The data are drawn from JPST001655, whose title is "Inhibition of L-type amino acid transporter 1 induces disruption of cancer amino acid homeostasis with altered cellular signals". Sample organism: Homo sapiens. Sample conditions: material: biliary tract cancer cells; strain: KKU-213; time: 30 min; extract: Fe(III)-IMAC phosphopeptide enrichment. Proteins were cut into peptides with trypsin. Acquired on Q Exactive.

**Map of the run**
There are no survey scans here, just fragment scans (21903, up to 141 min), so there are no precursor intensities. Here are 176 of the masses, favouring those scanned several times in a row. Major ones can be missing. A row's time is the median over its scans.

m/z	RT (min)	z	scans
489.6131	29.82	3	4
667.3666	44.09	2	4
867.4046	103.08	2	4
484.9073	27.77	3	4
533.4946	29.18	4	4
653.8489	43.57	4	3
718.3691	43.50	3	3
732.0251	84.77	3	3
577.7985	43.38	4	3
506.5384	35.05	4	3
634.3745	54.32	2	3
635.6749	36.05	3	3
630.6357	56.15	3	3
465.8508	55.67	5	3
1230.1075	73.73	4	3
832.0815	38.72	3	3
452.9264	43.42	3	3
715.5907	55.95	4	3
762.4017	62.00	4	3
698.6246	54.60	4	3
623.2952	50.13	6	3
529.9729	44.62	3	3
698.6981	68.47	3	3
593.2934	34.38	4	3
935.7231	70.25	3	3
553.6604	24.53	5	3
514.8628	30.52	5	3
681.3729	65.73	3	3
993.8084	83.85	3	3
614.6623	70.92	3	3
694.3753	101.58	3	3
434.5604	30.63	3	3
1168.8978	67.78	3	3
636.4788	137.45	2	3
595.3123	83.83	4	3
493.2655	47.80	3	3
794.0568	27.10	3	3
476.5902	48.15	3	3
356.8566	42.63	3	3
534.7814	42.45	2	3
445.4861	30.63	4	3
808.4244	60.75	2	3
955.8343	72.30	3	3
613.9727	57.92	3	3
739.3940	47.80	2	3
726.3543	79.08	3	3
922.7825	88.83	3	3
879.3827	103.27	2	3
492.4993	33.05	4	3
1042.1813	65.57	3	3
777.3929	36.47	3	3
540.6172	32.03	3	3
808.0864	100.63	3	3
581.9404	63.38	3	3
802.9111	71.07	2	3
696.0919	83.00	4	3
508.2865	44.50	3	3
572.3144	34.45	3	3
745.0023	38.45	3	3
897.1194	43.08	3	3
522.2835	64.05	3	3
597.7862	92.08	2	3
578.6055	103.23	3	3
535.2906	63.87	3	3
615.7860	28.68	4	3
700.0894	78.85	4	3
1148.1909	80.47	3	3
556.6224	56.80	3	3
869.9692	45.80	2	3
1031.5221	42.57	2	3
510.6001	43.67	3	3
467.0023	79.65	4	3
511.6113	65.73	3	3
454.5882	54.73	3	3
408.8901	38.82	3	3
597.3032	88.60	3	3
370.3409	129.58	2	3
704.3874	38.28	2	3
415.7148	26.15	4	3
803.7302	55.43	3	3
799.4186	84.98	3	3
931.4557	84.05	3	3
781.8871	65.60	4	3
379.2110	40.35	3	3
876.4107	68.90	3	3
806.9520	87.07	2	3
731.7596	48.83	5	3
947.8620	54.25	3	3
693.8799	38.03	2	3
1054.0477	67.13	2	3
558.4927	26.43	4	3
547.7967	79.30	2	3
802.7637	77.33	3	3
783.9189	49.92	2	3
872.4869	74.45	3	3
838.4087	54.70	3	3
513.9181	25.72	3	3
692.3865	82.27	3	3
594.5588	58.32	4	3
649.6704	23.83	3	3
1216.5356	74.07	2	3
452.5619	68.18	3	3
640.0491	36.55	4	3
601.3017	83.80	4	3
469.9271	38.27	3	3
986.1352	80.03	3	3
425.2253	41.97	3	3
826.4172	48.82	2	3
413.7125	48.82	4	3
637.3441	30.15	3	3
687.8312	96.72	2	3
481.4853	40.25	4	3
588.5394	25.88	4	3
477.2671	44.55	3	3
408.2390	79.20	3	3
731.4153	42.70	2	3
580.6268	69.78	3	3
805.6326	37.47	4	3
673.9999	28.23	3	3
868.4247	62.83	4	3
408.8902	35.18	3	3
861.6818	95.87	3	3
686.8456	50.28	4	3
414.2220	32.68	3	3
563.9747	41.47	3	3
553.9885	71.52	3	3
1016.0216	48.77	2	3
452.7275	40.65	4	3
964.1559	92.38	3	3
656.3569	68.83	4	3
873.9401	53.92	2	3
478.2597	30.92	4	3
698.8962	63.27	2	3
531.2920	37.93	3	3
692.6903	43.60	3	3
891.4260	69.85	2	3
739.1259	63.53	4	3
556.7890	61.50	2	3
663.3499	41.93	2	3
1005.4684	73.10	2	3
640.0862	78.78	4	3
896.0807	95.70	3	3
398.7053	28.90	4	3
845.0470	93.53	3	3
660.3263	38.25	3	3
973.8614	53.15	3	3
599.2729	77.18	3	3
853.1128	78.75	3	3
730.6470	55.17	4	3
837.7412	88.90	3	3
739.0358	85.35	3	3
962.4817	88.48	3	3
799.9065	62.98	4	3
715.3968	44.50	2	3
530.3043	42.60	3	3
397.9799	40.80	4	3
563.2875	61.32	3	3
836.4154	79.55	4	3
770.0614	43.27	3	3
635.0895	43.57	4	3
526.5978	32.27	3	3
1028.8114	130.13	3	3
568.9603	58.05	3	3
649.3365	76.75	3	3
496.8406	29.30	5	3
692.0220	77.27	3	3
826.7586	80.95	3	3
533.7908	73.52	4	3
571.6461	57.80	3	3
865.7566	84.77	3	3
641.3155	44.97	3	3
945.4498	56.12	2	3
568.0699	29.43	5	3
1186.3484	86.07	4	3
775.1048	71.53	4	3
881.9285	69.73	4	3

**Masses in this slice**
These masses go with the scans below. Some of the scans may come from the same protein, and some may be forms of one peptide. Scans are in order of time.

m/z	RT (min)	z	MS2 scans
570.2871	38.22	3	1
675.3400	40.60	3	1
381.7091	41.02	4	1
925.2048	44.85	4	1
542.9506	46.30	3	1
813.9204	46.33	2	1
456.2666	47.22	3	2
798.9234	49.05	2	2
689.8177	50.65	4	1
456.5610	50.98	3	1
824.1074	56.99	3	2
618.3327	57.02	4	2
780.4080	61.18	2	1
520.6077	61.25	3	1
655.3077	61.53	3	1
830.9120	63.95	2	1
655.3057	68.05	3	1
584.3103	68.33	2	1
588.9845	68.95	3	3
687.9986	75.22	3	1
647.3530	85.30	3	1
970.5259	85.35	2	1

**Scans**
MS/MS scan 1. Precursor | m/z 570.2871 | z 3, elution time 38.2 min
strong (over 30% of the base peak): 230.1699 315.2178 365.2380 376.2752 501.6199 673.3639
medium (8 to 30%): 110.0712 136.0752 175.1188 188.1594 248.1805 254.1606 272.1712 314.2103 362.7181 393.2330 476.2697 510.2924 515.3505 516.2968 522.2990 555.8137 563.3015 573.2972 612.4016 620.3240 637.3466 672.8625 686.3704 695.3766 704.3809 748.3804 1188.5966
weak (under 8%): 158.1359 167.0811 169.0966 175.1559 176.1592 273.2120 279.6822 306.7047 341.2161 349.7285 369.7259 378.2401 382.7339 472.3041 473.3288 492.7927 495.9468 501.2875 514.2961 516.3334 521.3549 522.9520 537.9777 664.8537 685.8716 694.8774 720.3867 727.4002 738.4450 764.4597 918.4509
Annotated peaks: 376.2752 = y1 +K[TMT6plex]; 315.2178 = y3^2 +PR; 393.2330 = b1 +[TMT6plex]-Y; 515.3505 = y2-NH3; 612.4016 = y3-NH3; 306.7047 = y3-NH3^2; 349.7285 = y4-H3PO4^2; 492.7927 = y7-H3PO4^2; 476.2697 = b2-CH4SO; 563.3015 = b3-CH4SO; 620.3240 = b4-CH4SO; 748.3804 = b5-CH4SO; 365.2380 = a1; 136.0752 = imm Y; 230.1699 = cleaved tag
Plausible peptides:
1. [TMT6plex]-YM[Oxidation]SGQTS[Phospho]PRK[TMT6plex] (prob. 95%)

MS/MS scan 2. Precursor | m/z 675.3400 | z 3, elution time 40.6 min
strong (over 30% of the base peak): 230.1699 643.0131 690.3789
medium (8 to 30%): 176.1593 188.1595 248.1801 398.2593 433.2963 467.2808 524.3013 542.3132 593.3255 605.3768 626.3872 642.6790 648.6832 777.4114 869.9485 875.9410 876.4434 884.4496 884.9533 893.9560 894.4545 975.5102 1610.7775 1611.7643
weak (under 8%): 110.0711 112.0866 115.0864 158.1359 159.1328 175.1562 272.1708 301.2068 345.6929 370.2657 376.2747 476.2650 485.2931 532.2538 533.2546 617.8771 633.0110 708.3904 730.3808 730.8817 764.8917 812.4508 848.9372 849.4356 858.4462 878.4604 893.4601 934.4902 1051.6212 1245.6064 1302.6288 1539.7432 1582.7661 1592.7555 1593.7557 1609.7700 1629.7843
Annotated peaks: 376.2747 = y1 +K[TMT6plex]; 433.2963 = y2 +G; 593.3255 = y3 +C[Carbamidomethyl]; 690.3789 = y4 +P; 345.6929 = y4^2; 777.4114 = y5 +S; 878.4604 = y6 +T; 975.5102 = y7 +P; 398.2593 = b2 +[TMT6plex]-PA; 485.2931 = b3 +S; 542.3132 = b4 +G; 764.8917 = y13-H3PO4^2; 467.2808 = b3-H2O; 524.3013 = b4-H2O; 708.3904 = b6-H3PO4; 476.2650 = b8-H3PO4^2; 370.2657 = a2; 642.6790 = precursor-H3PO4^3; 112.0866 = imm R-NH3; 230.1699 = cleaved tag; 643.0131 = precursor-H3PO4^3 iso1
Plausible peptides:
1. [TMT6plex]-PASGPS[Phospho]SRPTSPC[Carbamidomethyl]GK[TMT6plex] (prob. 55%)
2. [TMT6plex]-PAS[Phospho]GPSSRPTSPC[Carbamidomethyl]GK[TMT6plex] (prob. 20%)
3. [TMT6plex]-PASGPSS[Phospho]RPTSPC[Carbamidomethyl]GK[TMT6plex] (prob. 20%)
The doubt is over which residue is modified.

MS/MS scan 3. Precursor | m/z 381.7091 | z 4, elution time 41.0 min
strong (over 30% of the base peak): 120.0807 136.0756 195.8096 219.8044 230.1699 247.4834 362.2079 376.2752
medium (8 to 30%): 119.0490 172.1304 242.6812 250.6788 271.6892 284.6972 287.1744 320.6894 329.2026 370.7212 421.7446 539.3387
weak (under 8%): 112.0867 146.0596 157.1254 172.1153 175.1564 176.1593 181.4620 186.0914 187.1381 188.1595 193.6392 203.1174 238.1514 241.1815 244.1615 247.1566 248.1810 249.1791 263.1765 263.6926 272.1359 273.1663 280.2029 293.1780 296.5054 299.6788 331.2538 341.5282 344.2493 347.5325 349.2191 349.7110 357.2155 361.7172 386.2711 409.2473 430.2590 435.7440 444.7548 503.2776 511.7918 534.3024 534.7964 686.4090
Annotated peaks: 376.2752 = y1 +K[TMT6plex]; 539.3387 = y2 +Y; 686.4090 = y3 +F; 386.2711 = b1 +[TMT6plex]-R; 193.6392 = b1^2; 271.6892 = b2^2 +R; 181.4620 = b2^3; 329.2026 = b3^2 +D; 219.8044 = b3^3; 263.1765 = b2-NH3^2; 320.6894 = b3-NH3^2; 370.7212 = b4-H3PO4^2; 357.2155 = precursor-H3PO4^4; 272.1359 = internal RD; 112.0867 = imm R-NH3; 120.0807 = imm F; 136.0756 = imm Y; 230.1699 = cleaved tag
Plausible peptides:
1. [TMT6plex]-RRDT[Phospho]FYK[TMT6plex] (prob. 99%)

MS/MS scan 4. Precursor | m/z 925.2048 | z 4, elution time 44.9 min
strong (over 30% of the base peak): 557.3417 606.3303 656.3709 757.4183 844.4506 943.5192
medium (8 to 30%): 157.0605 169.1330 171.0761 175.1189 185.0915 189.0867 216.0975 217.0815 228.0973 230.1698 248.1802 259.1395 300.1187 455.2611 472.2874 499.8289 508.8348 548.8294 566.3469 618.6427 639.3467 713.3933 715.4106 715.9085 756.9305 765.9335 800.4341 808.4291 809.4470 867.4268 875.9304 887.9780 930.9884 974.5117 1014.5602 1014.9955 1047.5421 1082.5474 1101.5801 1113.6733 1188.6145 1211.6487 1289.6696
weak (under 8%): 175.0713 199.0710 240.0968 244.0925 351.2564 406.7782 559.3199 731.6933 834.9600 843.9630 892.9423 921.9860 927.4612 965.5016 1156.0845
Annotated peaks: 175.1189 = y1 +R; 472.2874 = y4 +PVT; 559.3199 = y5 +S; 656.3709 = y6 +P; 757.4183 = y7 +T; 844.4506 = y8 +S; 943.5192 = y9 +V; 1014.5602 = y10 +A; 1101.5801 = y11 +S; 1188.6145 = y12 +S; 1289.6696 = y13 +T; 508.8348 = b5^2; 566.3469 = b6^2 +N[Deamidated]; 259.1395 = y2-NH3; 455.2611 = y4-NH3; 639.3467 = y6-NH3; 406.7782 = b3-H2O^2; 499.8289 = b5-H2O^2; 1113.6733 = b6-H2O; 557.3417 = b6-H2O^2; 715.4106 = b9-H3PO4^2; 765.9335 = b10-H3PO4^2; 809.4470 = b11-H3PO4^2; 892.9423 = b12-H2O^2; 1047.5421 = b16-H3PO4^2; 157.0605 = internal SS-H2O; 171.0761 = internal TS-H2O; 175.0713 = internal SS; 185.0915 = internal PS; 189.0867 = internal TS; 199.0710 = internal SE-H2O; 216.0975 = internal SQ; 217.0815 = internal SE; 230.1698 = cleaved tag; 715.9085 = b9-H3PO4^2 iso1
Plausible peptides:
1. [TMT6plex]-K[TMT6plex]RSVSN[Deamidated]S[Phospho]TQTSSSSSQSETSSAVSTPSPVTR with an M+1 precursor (prob. 90%)

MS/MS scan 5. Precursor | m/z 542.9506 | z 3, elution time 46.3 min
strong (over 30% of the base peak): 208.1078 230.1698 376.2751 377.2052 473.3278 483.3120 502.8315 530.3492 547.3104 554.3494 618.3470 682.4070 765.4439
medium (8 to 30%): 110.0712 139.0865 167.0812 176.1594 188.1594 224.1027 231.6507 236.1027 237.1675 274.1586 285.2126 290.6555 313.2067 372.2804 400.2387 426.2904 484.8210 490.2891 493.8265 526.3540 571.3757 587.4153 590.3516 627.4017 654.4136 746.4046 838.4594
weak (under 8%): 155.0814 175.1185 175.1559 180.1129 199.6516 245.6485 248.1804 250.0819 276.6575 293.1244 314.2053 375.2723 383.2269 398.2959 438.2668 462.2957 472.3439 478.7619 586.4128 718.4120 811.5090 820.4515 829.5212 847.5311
Annotated peaks: 376.2751 = y1 +K[TMT6plex]; 473.3278 = y2 +P; 237.1675 = y2^2; 530.3492 = y3 +G; 627.4017 = y4 +P; 314.2053 = y4^2; 377.2052 = b1 +[TMT6plex]-M[Oxidation]; 490.2891 = b2 +I; 547.3104 = b3 +G; 618.3470 = b4 +A; 746.4046 = b5 +Q; 426.2904 = b2-CH4SO; 483.3120 = b3-CH4SO; 554.3494 = b4-CH4SO; 682.4070 = b5-CH4SO; 462.2957 = a2; 590.3516 = a4; 718.4120 = a5; 230.1698 = cleaved tag
Plausible peptides:
1. [TMT6plex]-M[Oxidation]IGAQSS[Phospho]PGPK[TMT6plex] (prob. 70%)
2. [TMT6plex]-M[Oxidation]IGAQS[Phospho]SPGPK[TMT6plex] (prob. 25%)
The doubt is over which residue is modified.

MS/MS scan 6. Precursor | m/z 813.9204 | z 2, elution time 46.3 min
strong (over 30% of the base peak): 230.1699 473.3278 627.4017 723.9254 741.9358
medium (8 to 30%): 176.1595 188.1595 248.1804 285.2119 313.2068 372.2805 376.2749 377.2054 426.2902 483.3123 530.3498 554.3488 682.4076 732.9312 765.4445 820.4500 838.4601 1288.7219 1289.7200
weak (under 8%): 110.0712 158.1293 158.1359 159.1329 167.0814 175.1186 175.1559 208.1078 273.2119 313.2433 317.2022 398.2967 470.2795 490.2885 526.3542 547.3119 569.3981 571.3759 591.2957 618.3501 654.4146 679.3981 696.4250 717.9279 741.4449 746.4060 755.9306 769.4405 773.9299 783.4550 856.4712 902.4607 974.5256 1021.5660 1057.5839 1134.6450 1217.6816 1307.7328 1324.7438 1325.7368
Annotated peaks: 376.2749 = y1 +K[TMT6plex]; 473.3278 = y2 +P; 530.3498 = y3 +G; 627.4017 = y4 +P; 377.2054 = b1 +[TMT6plex]-M[Oxidation]; 490.2885 = b2 +I; 547.3119 = b3 +G; 618.3501 = b4 +A; 746.4060 = b5 +Q; 696.4250 = y5-H3PO4; 783.4550 = y6-H3PO4; 426.2902 = b2-CH4SO; 483.3123 = b3-CH4SO; 554.3488 = b4-CH4SO; 682.4076 = b5-CH4SO; 769.4405 = b6-CH4SO; 902.4607 = b7-H3PO4; 230.1699 = cleaved tag
Plausible peptides:
1. [TMT6plex]-M[Oxidation]IGAQSS[Phospho]PGPK[TMT6plex] (prob. 90%)
2. [TMT6plex]-M[Oxidation]IGAQS[Phospho]SPGPK[TMT6plex] (prob. 10%)
The doubt is over which residue is modified.

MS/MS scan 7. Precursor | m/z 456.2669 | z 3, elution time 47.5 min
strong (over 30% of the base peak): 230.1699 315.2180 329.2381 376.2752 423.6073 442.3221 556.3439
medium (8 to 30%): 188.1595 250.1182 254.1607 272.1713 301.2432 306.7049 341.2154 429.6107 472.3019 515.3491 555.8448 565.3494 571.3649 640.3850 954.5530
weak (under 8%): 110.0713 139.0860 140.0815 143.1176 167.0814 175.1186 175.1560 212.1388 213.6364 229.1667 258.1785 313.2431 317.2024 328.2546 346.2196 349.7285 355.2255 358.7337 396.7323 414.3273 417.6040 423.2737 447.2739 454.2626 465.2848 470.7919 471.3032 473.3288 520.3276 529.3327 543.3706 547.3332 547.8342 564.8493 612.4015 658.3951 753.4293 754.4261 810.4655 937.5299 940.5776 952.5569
Annotated peaks: 376.2752 = y1 +K[TMT6plex]; 315.2180 = y3^2 +PR; 329.2381 = b1 +[TMT6plex]-V; 442.3221 = b2 +L; 571.3649 = b3 +E; 515.3491 = y2-NH3; 258.1785 = y2-NH3^2; 612.4015 = y3-NH3; 306.7049 = y3-NH3^2; 349.7285 = y4-H3PO4^2; 940.5776 = y6-H3PO4; 470.7919 = y6-H3PO4^2; 640.3850 = b4-H3PO4; 447.2739 = b6-H3PO4^2; 301.2432 = a1; 414.3273 = a2; 543.3706 = a3; 423.6073 = precursor-H3PO4^3; 254.1607 = internal PR; 230.1699 = cleaved tag
Plausible peptides:
1. [TMT6plex]-VLES[Phospho]PRK[TMT6plex] (prob. 99%)

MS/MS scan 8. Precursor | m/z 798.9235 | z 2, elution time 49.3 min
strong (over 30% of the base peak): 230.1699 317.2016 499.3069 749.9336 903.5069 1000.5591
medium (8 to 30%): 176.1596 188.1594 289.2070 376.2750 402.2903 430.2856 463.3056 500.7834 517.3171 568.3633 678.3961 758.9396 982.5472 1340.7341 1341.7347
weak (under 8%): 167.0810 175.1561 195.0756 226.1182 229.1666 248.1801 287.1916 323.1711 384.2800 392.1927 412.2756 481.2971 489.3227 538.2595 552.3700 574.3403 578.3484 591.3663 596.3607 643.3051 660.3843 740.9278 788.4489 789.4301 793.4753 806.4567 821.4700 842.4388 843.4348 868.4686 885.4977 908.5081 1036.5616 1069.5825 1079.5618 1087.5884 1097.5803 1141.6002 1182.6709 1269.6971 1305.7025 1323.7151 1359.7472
Annotated peaks: 376.2750 = y1 +K[TMT6plex]; 463.3056 = y2 +S; 591.3663 = y3 +Q; 678.3961 = y4 +S; 806.4567 = y5 +Q; 903.5069 = y6 +P; 1000.5591 = y7 +P; 500.7834 = y7^2; 317.2016 = b1 +[TMT6plex]-S; 430.2856 = b2 +L; 574.3403 = y3-NH3; 660.3843 = y4-H2O; 788.4489 = y5-H2O; 789.4301 = y5-NH3; 885.4977 = y6-H2O; 982.5472 = y7-H2O; 1069.5825 = y8-H3PO4; 1182.6709 = y9-H3PO4; 412.2756 = b2-H2O; 499.3069 = b3-H3PO4; 596.3607 = b4-H3PO4; 821.4700 = b6-H3PO4; 908.5081 = b7-H3PO4; 1036.5616 = b8-H3PO4; 289.2070 = a1; 402.2903 = a2; 749.9336 = precursor-H3PO4^2; 226.1182 = internal PQ; 323.1711 = internal PPQ; 538.2595 = internal PPQSQ; 230.1699 = cleaved tag
Plausible peptides:
1. [TMT6plex]-SLS[Phospho]PPQSQSK[TMT6plex] (prob. 99%)

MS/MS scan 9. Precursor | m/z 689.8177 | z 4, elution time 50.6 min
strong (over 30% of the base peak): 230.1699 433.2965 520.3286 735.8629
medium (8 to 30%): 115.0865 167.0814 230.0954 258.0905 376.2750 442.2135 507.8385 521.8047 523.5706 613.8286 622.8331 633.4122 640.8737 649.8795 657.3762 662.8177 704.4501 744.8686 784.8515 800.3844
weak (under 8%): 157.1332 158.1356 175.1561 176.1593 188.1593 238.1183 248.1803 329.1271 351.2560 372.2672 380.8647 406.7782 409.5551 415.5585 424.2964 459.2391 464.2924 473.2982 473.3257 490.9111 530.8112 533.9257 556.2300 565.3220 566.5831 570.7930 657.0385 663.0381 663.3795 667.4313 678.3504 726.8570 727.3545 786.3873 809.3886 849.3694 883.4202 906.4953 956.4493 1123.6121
Annotated peaks: 376.2750 = y1 +K[TMT6plex]; 433.2965 = y2 +G; 520.3286 = y3 +S; 633.4122 = y4 +I; 704.4501 = y5 +A; 372.2672 = b2^2 +[TMT6plex]-K[TMT6plex]R; 570.7930 = b5^2 +S[Phospho]DD; 380.8647 = b5^3; 556.2300 = b9^3; 406.7782 = b3-H3PO4^2; 464.2924 = b4-H3PO4^2; 521.8047 = b5-H3PO4^2; 662.8177 = b7-H3PO4^2; 784.8515 = b9-H3PO4^2; 849.3694 = b10-H3PO4^2; 329.1271 = internal PC[Carbamidomethyl]A; 442.2135 = internal PC[Carbamidomethyl]AI; 230.1699 = cleaved tag
Plausible peptides:
1. [TMT6plex]-K[TMT6plex]RS[Phospho]DDS[Phospho]DEDEPC[Carbamidomethyl]AISGK[TMT6plex] (prob. 99%)

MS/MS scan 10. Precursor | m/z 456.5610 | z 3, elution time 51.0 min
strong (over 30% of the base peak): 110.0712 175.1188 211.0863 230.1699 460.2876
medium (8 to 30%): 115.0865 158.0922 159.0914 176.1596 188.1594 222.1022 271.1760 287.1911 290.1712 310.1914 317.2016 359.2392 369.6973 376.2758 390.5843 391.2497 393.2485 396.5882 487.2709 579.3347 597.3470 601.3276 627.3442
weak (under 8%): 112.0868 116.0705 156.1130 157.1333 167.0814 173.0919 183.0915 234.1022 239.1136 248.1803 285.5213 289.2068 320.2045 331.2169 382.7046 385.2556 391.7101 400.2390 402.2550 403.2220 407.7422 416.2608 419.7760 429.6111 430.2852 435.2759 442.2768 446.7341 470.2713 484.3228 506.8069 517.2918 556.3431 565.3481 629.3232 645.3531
Annotated peaks: 175.1188 = y1 +R; 359.2392 = y3 +AL; 460.2876 = y4 +T; 597.3470 = y5 +H; 317.2016 = b1 +[TMT6plex]-S; 158.0922 = y1-NH3; 271.1760 = y2-NH3; 442.2768 = y4-H2O; 579.3347 = y5-H2O; 290.1712 = y5-H2O^2; 400.2390 = b2-H2O; 487.2709 = b3-H3PO4; 289.2068 = a1; 173.0919 = internal TA; 239.1136 = internal HT; 110.0712 = imm H; 112.0868 = imm R-NH3; 159.0914 = imm W; 230.1699 = cleaved tag
Plausible peptides:
1. [TMT6plex]-STS[Phospho]WHTALR (prob. 60%)
2. [TMT6plex]-ST[Phospho]SWHTALR (prob. 35%)
The doubt is over which residue is modified.

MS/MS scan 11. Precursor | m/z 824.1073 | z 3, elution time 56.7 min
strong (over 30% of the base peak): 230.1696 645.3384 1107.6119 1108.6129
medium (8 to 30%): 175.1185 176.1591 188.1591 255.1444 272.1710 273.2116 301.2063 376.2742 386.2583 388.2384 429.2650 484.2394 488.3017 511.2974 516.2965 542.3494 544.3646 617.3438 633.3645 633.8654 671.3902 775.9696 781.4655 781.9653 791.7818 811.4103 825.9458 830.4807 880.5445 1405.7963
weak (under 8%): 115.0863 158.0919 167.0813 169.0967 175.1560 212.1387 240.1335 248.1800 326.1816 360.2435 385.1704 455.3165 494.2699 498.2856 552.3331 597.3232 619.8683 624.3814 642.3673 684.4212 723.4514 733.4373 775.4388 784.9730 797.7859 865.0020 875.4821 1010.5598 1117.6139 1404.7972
Annotated peaks: 175.1185 = y1 +R; 272.1710 = y2 +P; 511.2974 = y5 +PAA; 624.3814 = y6 +I; 723.4514 = y7 +V; 1010.5598 = y10 +GTE; 1107.6119 = y11 +P; 781.4655 = y13^2 +PK[TMT6plex]; 301.2063 = b1 +[TMT6plex]-A; 388.2384 = b2 +S; 516.2965 = b3 +Q; 645.3384 = b4 +E; 158.0919 = y1-NH3; 255.1444 = y2-NH3; 326.1816 = y3-NH3; 494.2699 = y5-NH3; 498.2856 = b3-H2O; 811.4103 = b6-H3PO4; 633.3645 = b8-H3PO4^2; 273.2116 = a1; 360.2435 = a2; 488.3017 = a3; 617.3438 = a4; 240.1335 = internal PAA; 385.1704 = internal PGTE; 484.2394 = internal PGTEV; 597.3232 = internal PGTEVI; 230.1696 = cleaved tag; 633.8654 = b8-H3PO4^2 iso1; 1108.6129 = y11 iso1
Plausible peptides:
1. [TMT6plex]-ASQEPS[Phospho]PK[TMT6plex]PGTEVIPAAPR (prob. 99%)

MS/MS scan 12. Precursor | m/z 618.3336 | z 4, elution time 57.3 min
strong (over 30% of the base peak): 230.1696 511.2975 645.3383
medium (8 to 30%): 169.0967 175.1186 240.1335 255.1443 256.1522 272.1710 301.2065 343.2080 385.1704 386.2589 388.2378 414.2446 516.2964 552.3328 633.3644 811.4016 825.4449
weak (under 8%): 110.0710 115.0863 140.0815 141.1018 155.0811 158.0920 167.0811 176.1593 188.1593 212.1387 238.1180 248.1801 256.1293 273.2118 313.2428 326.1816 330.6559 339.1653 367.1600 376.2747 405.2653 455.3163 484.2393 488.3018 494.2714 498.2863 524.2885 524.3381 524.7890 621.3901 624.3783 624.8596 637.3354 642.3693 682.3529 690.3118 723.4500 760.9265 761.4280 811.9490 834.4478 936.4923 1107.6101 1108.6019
The same neutral mass as scan 11, at another charge. Shared peaks include scan 11's b3, b4, y1, y2, y5, y6, y7 and y11.
Annotated peaks: 175.1186 = y1 +R; 272.1710 = y2 +P; 343.2080 = y3 +A; 414.2446 = y4 +A; 511.2975 = y5 +P; 256.1522 = y5^2; 624.3783 = y6 +I; 723.4500 = y7 +V; 1107.6101 = y11; 301.2065 = b1 +[TMT6plex]-A; 388.2378 = b2 +S; 516.2964 = b3 +Q; 645.3383 = b4 +E; 682.3529 = b8^2; 158.0920 = y1-NH3; 255.1443 = y2-NH3; 326.1816 = y3-NH3; 494.2714 = y5-NH3; 498.2863 = b3-H2O; 633.3644 = b8-H3PO4^2; 760.9265 = b11-H3PO4^2; 825.4449 = b12-H3PO4^2; 273.2118 = a1; 488.3018 = a3; 141.1018 = internal PA-CO; 155.0811 = internal PG; 169.0967 = internal PA; 238.1180 = internal PGT-H2O; 240.1335 = internal PAA; 256.1293 = internal PGT; 385.1704 = internal PGTE; 455.3163 = internal PK[TMT6plex]; 484.2393 = internal PGTEV; 230.1696 = cleaved tag; 761.4280 = b11-H3PO4^2 iso1
Plausible peptides:
1. [TMT6plex]-ASQEPS[Phospho]PK[TMT6plex]PGTEVIPAAPR (prob. 99%)

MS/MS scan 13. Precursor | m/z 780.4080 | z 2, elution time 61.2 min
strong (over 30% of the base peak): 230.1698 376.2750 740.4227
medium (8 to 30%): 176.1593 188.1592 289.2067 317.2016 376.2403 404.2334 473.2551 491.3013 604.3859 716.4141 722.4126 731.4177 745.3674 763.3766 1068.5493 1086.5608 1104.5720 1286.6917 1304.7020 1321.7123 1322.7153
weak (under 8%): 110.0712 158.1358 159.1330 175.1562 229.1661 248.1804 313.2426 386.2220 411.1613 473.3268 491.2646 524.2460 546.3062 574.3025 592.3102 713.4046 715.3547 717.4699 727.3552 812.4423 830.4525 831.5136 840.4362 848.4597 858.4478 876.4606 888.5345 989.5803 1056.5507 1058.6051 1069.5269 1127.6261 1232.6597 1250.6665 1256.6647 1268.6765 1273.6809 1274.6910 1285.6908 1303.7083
Annotated peaks: 376.2750 = y1 +K[TMT6plex]; 491.3013 = y2 +D; 604.3859 = y3 +L; 717.4699 = y4 +L; 831.5136 = y5 +N; 888.5345 = y6 +G; 989.5803 = y7 +T; 317.2016 = b1 +[TMT6plex]-S; 404.2334 = b2 +S; 1058.6051 = y8-H3PO4; 386.2220 = b2-H2O; 473.2551 = b3-H3PO4; 574.3025 = b4-H3PO4; 745.3674 = b6-H3PO4; 858.4478 = b7-H3PO4; 1086.5608 = b9-H3PO4; 289.2067 = a1; 376.2403 = a2; 731.4177 = precursor-H3PO4^2; 230.1698 = cleaved tag
Plausible peptides:
1. [TMT6plex]-SSS[Phospho]TGNLLDK[TMT6plex] (prob. 65%)
2. [TMT6plex]-SSST[Phospho]GNLLDK[TMT6plex] (prob. 30%)
The doubt is over which residue is modified.

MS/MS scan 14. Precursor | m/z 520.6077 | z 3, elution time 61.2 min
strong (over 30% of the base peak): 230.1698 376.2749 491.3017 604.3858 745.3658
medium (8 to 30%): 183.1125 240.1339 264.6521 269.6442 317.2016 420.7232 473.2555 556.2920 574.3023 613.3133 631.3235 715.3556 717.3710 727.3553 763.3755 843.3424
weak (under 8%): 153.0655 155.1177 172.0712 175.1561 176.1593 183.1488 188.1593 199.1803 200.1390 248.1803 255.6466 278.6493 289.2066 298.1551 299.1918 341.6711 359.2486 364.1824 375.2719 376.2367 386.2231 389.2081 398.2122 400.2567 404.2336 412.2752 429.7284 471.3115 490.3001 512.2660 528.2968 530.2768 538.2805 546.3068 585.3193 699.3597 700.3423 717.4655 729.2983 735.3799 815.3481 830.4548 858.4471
Annotated peaks: 376.2749 = y1 +K[TMT6plex]; 491.3017 = y2 +D; 604.3858 = y3 +L; 717.4655 = y4 +L; 317.2016 = b1 +[TMT6plex]-S; 404.2336 = b2 +S; 729.2983 = b5 +S[Phospho]TG; 843.3424 = b6 +N; 359.2486 = y1-NH3; 386.2231 = b2-H2O; 473.2555 = b3-H3PO4; 574.3023 = b4-H3PO4; 631.3235 = b5-H3PO4; 745.3658 = b6-H3PO4; 858.4471 = b7-H3PO4; 289.2066 = a1; 376.2367 = a2; 815.3481 = a6; 172.0712 = internal GN; 230.1698 = cleaved tag
Plausible peptides:
1. [TMT6plex]-SSS[Phospho]TGNLLDK[TMT6plex] (prob. 75%)
2. [TMT6plex]-SSST[Phospho]GNLLDK[TMT6plex] (prob. 20%)
The doubt is over which residue is modified.

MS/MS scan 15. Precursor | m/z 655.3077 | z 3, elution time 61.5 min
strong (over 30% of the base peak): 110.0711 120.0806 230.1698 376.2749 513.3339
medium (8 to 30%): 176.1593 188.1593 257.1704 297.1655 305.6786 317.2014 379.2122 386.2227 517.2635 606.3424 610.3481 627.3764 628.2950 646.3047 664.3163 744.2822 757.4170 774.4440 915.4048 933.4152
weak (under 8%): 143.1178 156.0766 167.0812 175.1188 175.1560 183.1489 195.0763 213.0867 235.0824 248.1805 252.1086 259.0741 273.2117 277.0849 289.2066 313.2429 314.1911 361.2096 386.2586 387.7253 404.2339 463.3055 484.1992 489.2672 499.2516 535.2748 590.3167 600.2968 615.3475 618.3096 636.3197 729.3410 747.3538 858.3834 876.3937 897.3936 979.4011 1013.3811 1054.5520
Annotated peaks: 376.2749 = y1 +K[TMT6plex]; 513.3339 = y2 +H; 257.1704 = y2^2; 627.3764 = y3 +N; 314.1911 = y3^2; 774.4440 = y4 +F; 387.7253 = y4^2; 317.2014 = b1 +[TMT6plex]-S; 484.1992 = b2 +S[Phospho]; 744.2822 = b4 +ME; 610.3481 = y3-NH3; 305.6786 = y3-NH3^2; 757.4170 = y4-NH3; 379.2122 = y4-NH3^2; 386.2227 = b2-H3PO4; 517.2635 = b3-H3PO4; 646.3047 = b4-H3PO4; 979.4011 = b7-H3PO4; 1013.3811 = b7-CH4SO; 289.2066 = a1; 252.1086 = internal NH; 259.0741 = internal EM[Oxidation]-H2O; 277.0849 = internal EM[Oxidation]; 110.0711 = imm H; 120.0806 = imm F; 230.1698 = cleaved tag
Plausible peptides:
1. [TMT6plex]-SS[Phospho]MEM[Oxidation]EGIFNHK[TMT6plex] (prob. 95%)

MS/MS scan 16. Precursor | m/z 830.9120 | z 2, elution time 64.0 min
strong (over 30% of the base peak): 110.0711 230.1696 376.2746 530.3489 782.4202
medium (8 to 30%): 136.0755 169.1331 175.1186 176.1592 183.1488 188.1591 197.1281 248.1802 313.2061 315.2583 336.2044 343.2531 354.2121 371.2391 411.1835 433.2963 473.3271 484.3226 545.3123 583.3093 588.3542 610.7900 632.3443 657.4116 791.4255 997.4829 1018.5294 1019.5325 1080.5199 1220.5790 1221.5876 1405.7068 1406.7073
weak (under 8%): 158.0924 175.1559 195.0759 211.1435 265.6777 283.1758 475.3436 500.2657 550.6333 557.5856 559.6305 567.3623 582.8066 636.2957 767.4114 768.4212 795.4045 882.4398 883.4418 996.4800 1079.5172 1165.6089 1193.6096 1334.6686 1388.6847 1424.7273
Annotated peaks: 175.1186 = y1 +R; 371.2391 = y3 +PV; 484.3226 = y4 +L; 343.2531 = b1 +[TMT6plex]-L; 545.3123 = b3 +SD; 632.3443 = b4 +S; 795.4045 = b5 +Y; 882.4398 = b6 +S; 996.4800 = b7 +N; 158.0924 = y1-NH3; 354.2121 = y3-NH3; 567.3623 = y5-H3PO4; 1018.5294 = y9-H3PO4; 1220.5790 = y11-H3PO4; 1079.5172 = b8-H3PO4; 315.2583 = a1; 767.4114 = a5; 136.0755 = imm Y; 230.1696 = cleaved tag
Plausible peptides:
1. [TMT6plex]-LSDSYSNT[Phospho]LPVR (prob. 99%)

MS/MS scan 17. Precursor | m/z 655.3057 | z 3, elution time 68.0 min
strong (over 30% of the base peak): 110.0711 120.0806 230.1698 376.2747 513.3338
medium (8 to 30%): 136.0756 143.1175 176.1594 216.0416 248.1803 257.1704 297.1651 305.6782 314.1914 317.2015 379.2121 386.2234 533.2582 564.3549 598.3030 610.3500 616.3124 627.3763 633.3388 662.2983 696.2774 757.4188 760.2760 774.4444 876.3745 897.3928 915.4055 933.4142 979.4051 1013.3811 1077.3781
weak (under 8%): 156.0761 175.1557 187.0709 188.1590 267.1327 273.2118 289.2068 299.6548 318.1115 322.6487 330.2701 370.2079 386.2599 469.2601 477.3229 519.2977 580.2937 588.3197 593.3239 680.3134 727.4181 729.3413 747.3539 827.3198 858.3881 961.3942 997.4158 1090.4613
The same precursor as scan 15, but 7 min later. A modification may sit on another residue here, which would move the fragments between the two sites. The peaks in common include that scan's b1, y1, y2, y2^2, y3, y3^2 and y4.
Annotated peaks: 376.2747 = y1 +K[TMT6plex]; 513.3338 = y2 +H; 257.1704 = y2^2; 627.3763 = y3 +N; 314.1914 = y3^2; 774.4444 = y4 +F; 317.2015 = b1 +[TMT6plex]-S; 760.2760 = b4 +S[Phospho]M[Oxidation]E; 1077.3781 = b7 +MEG; 610.3500 = y3-NH3; 305.6782 = y3-NH3^2; 757.4188 = y4-NH3; 379.2121 = y4-NH3^2; 386.2234 = b2-H3PO4; 533.2582 = b3-H3PO4; 662.2983 = b4-H3PO4; 696.2774 = b4-CH4SO; 827.3198 = b5-CH4SO; 979.4051 = b7-H3PO4; 1013.3811 = b7-CH4SO; 289.2068 = a1; 187.0709 = internal EG; 318.1115 = internal MEG; 110.0711 = imm H; 120.0806 = imm F; 230.1698 = cleaved tag
Plausible peptides:
1. [TMT6plex]-SS[Phospho]M[Oxidation]EMEGIFNHK[TMT6plex] (prob. 95%)

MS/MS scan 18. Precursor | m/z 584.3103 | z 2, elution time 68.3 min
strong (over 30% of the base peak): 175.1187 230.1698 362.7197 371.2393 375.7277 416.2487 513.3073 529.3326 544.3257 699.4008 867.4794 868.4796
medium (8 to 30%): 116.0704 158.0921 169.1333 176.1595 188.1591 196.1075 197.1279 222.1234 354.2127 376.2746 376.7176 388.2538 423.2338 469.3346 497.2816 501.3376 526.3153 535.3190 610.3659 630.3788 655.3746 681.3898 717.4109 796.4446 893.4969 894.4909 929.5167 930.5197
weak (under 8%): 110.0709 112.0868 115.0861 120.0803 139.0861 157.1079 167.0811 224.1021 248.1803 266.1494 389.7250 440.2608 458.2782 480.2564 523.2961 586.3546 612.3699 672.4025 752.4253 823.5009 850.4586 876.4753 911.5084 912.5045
Annotated peaks: 175.1187 = y1 +R; 371.2393 = y3 +PV; 416.2487 = b1 +[TMT6plex]-W; 529.3326 = b2 +L; 630.3788 = b3 +T; 157.1079 = y1-H2O; 158.0921 = y1-NH3; 354.2127 = y3-NH3; 440.2608 = y4-H3PO4; 612.3699 = b3-H2O; 699.4008 = b4-H3PO4; 388.2538 = a1; 501.3376 = a2; 535.3190 = precursor-H3PO4^2; 112.0868 = imm R-NH3; 230.1698 = cleaved tag
Plausible peptides:
1. [TMT6plex]-WLTS[Phospho]PVR (prob. 98%)

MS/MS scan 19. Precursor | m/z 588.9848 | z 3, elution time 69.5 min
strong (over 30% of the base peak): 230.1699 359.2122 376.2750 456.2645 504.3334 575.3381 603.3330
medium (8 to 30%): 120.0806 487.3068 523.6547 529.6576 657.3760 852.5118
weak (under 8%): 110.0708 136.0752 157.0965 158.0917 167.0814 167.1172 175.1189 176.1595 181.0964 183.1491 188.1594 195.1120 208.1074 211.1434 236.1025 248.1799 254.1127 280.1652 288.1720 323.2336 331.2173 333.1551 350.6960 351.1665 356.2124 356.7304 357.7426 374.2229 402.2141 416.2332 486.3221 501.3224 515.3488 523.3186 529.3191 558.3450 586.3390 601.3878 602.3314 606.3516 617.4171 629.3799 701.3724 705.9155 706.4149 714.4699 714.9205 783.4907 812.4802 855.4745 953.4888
Annotated peaks: 376.2750 = y1 +K[TMT6plex]; 504.3334 = y2 +Q; 617.4171 = y3 +L; 714.4699 = y4 +P; 357.7426 = y4^2; 359.2122 = b1 +[TMT6plex]-E; 456.2645 = b2 +P; 603.3330 = b3 +F; 486.3221 = y2-H2O; 487.3068 = y2-NH3; 783.4907 = y5-H3PO4; 606.3516 = y9-H3PO4^2; 953.4888 = b7-H3PO4; 331.2173 = a1; 575.3381 = a3; 167.1172 = internal PP-CO; 183.1491 = internal PL-CO; 195.1120 = internal PP; 211.1434 = internal PL; 120.0806 = imm F; 230.1699 = cleaved tag
Plausible peptides:
1. [TMT6plex]-EPFPPSS[Phospho]PLQK[TMT6plex] (prob. 85%)
2. [TMT6plex]-EPFPPS[Phospho]SPLQK[TMT6plex] (prob. 15%)
The doubt is over which residue is modified.

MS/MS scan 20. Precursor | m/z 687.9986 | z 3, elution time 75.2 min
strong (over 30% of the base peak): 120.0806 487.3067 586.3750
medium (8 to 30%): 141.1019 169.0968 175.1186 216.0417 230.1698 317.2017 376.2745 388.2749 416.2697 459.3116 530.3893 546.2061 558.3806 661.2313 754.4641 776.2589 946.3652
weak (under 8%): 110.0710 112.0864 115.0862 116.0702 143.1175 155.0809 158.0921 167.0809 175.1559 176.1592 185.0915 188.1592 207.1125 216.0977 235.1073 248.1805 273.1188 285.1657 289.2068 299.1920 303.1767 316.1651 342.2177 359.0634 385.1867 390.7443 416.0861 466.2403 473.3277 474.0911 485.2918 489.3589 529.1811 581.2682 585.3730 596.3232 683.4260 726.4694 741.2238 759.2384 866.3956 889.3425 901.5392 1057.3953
Annotated peaks: 175.1186 = y1 +R; 303.1767 = y3 +GA; 546.2061 = y4 +Y[Phospho]; 661.2313 = y5 +D; 776.2589 = y6 +D; 889.3425 = y7 +L; 946.3652 = y8 +G; 317.2017 = b1 +[TMT6plex]-S; 416.2697 = b2 +V; 487.3067 = b3 +A; 586.3750 = b4 +V; 683.4260 = b5 +P; 754.4641 = b6 +A; 901.5392 = b7 +F; 158.0921 = y1-NH3; 285.1657 = y3-H2O; 529.1811 = y4-NH3; 759.2384 = y6-NH3; 1057.3953 = y9-NH3; 289.2068 = a1; 388.2749 = a2; 459.3116 = a3; 558.3806 = a4; 726.4694 = a6; 141.1019 = internal PA-CO; 169.0968 = internal PA; 207.1125 = internal FS-CO; 216.0977 = internal SQ; 235.1073 = internal FS; 273.1188 = internal SQG; 316.1651 = internal PAF; 359.0634 = internal DY[Phospho]; 416.0861 = internal DY[Phospho]G; 474.0911 = internal DDY[Phospho]; 112.0864 = imm R-NH3; 120.0806 = imm F; 216.0417 = imm Y(ph); 230.1698 = cleaved tag
Plausible peptides:
1. [TMT6plex]-SVAVPAFSQGLDDY[Phospho]GAR (prob. 99%)

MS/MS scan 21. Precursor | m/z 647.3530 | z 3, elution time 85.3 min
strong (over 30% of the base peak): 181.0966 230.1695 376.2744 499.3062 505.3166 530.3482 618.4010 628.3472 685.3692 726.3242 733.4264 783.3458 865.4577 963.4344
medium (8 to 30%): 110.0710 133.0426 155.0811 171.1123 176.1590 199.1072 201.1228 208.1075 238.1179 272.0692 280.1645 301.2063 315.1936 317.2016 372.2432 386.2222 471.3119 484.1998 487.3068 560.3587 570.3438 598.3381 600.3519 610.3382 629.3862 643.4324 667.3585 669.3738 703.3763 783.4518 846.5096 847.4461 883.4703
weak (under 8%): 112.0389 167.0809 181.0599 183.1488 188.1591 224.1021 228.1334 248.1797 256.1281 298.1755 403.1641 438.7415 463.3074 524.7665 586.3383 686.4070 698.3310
Annotated peaks: 376.2744 = y1 +K[TMT6plex]; 505.3166 = y2 +E; 618.4010 = y3 +I; 733.4264 = y4 +D; 846.5096 = y5 +L; 317.2016 = b1 +[TMT6plex]-S; 484.1998 = b2 +S[Phospho]; 726.3242 = b4 +LE; 783.3458 = b5 +G; 487.3068 = y2-H2O; 570.3438 = y8-H2O^2; 386.2222 = b2-H3PO4; 499.3062 = b3-H3PO4; 628.3472 = b4-H3PO4; 685.3692 = b5-H3PO4; 883.4703 = b7-H3PO4; 963.4344 = b7-H2O; 698.3310 = a4; 155.0811 = internal GP; 171.1123 = internal PT-CO; 181.0966 = internal PT-H2O; 199.1072 = internal PT; 238.1179 = internal GPT-H2O; 256.1281 = internal GPT; 230.1695 = cleaved tag
Plausible peptides:
1. [TMT6plex]-SS[Phospho]LEGPTILDIEK[TMT6plex] (prob. 98%)

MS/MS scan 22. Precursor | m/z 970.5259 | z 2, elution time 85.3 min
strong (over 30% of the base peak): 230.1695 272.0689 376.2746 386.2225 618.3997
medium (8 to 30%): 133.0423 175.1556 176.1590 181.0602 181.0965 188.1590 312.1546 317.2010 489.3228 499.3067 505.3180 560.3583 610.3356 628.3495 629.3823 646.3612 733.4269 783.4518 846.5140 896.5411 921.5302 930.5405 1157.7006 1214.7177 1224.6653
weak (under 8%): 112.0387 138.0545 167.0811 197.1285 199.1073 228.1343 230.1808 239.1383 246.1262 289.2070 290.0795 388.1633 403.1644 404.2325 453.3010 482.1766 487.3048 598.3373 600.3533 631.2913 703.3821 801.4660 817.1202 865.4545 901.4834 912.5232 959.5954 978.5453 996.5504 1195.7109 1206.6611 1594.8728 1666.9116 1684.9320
Same neutral mass as scan 21, at another charge and at about the same time. The peaks in common include that scan's b1, y1, y2, y3, y4 and y5.
Annotated peaks: 376.2746 = y1 +K[TMT6plex]; 505.3180 = y2 +E; 618.3997 = y3 +I; 733.4269 = y4 +D; 846.5140 = y5 +L; 959.5954 = y6 +I; 1157.7006 = y8 +PT; 1214.7177 = y9 +G; 317.2010 = b1 +[TMT6plex]-S; 487.3048 = y2-H2O; 386.2225 = b2-H3PO4; 499.3067 = b3-H3PO4; 628.3495 = b4-H3PO4; 996.5504 = b8-H3PO4; 1224.6653 = b10-H3PO4; 289.2070 = a1; 921.5302 = precursor-H3PO4^2; 230.1695 = cleaved tag
Plausible peptides:
1. [TMT6plex]-SS[Phospho]LEGPTILDIEK[TMT6plex] (prob. 70%)
2. [TMT6plex]-SSLEGPT[Phospho]ILDIEK[TMT6plex] (prob. 25%)
The doubt is over which residue is modified.

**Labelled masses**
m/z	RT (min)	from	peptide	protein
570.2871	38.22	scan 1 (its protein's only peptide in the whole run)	[TMT6plex]-YM[Oxidation]SGQTS[Phospho]PRK[TMT6plex]	RABGEF1 (rests on one peptide)
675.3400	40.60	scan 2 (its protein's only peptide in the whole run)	[TMT6plex]-PASGPS[Phospho]SRPTSPC[Carbamidomethyl]GK[TMT6plex] (site uncertain)	NFATC3 (rests on one peptide)
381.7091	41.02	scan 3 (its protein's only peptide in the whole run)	[TMT6plex]-RRDT[Phospho]FYK[TMT6plex]	CHCHD6 (rests on one peptide)
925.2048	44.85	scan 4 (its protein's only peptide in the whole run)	[TMT6plex]-K[TMT6plex]RSVSN[Deamidated]S[Phospho]TQTSSSSSQSETSSAVSTPSPVTR with an M+1 precursor	DLC1 (rests on one peptide)
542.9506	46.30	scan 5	[TMT6plex]-M[Oxidation]IGAQSS[Phospho]PGPK[TMT6plex] (site uncertain)	TRIO
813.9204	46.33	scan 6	[TMT6plex]-M[Oxidation]IGAQSS[Phospho]PGPK[TMT6plex] (site uncertain)	TRIO
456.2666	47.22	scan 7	[TMT6plex]-VLES[Phospho]PRK[TMT6plex]	TRIO
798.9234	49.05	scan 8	[TMT6plex]-SLS[Phospho]PPQSQSK[TMT6plex]	BAIAP2
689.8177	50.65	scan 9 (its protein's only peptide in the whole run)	[TMT6plex]-K[TMT6plex]RS[Phospho]DDS[Phospho]DEDEPC[Carbamidomethyl]AISGK[TMT6plex]	DLC1 (rests on one peptide)
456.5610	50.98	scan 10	[TMT6plex]-STS[Phospho]WHTALR (site uncertain)	TRIO
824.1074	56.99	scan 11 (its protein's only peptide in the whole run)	[TMT6plex]-ASQEPS[Phospho]PK[TMT6plex]PGTEVIPAAPR	FLYWCH2 (rests on one peptide)
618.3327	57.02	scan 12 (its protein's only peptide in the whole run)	[TMT6plex]-ASQEPS[Phospho]PK[TMT6plex]PGTEVIPAAPR	FLYWCH2 (rests on one peptide)
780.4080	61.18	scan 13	[TMT6plex]-SSS[Phospho]TGNLLDK[TMT6plex] (site uncertain)	BAIAP2
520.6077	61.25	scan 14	[TMT6plex]-SSS[Phospho]TGNLLDK[TMT6plex] (site uncertain)	BAIAP2
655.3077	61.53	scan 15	[TMT6plex]-SS[Phospho]MEM[Oxidation]EGIFNHK[TMT6plex]	TRIO
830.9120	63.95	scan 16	[TMT6plex]-LSDSYSNT[Phospho]LPVR	BAIAP2
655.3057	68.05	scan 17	[TMT6plex]-SS[Phospho]M[Oxidation]EMEGIFNHK[TMT6plex]	TRIO
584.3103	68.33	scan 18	[TMT6plex]-WLTS[Phospho]PVR	TRIO (or a close relative)
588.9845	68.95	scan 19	[TMT6plex]-EPFPPSS[Phospho]PLQK[TMT6plex] (site uncertain)	TRIO
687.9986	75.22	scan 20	[TMT6plex]-SVAVPAFSQGLDDY[Phospho]GAR	BAIAP2
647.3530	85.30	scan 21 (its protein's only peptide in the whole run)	[TMT6plex]-SS[Phospho]LEGPTILDIEK[TMT6plex]	CYFIP1 (rests on one peptide)
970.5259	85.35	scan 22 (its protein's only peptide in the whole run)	[TMT6plex]-SS[Phospho]LEGPTILDIEK[TMT6plex] (site uncertain)	CYFIP1 (rests on one peptide)

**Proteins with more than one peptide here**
- Scans 4 and 9: 2 peptides of Rho GTPase-activating protein 7 (DLC1, Q96QB1). These scans cover residues 521-537 and 731-761 of its 1528 residues.
- Scans 5, 6, 7, 10, 15, 17, 18 and 19: 6 peptides of Triple functional domain protein (TRIO, O75962). These scans cover residues 1723-1734, 1757-1767, 1776-1782, 2414-2420, 2471-2481 and 2629-2637 of its 3097 residues. 1 of the peptides could also come from a close relative.
- Scans 8, 13, 14, 16 and 20: 4 peptides of BAR/IMD domain-containing adapter protein 2 (BAIAP2, Q9UQB8). These scans cover residues 323-344, 452-461 and 492-508 of its 552 residues.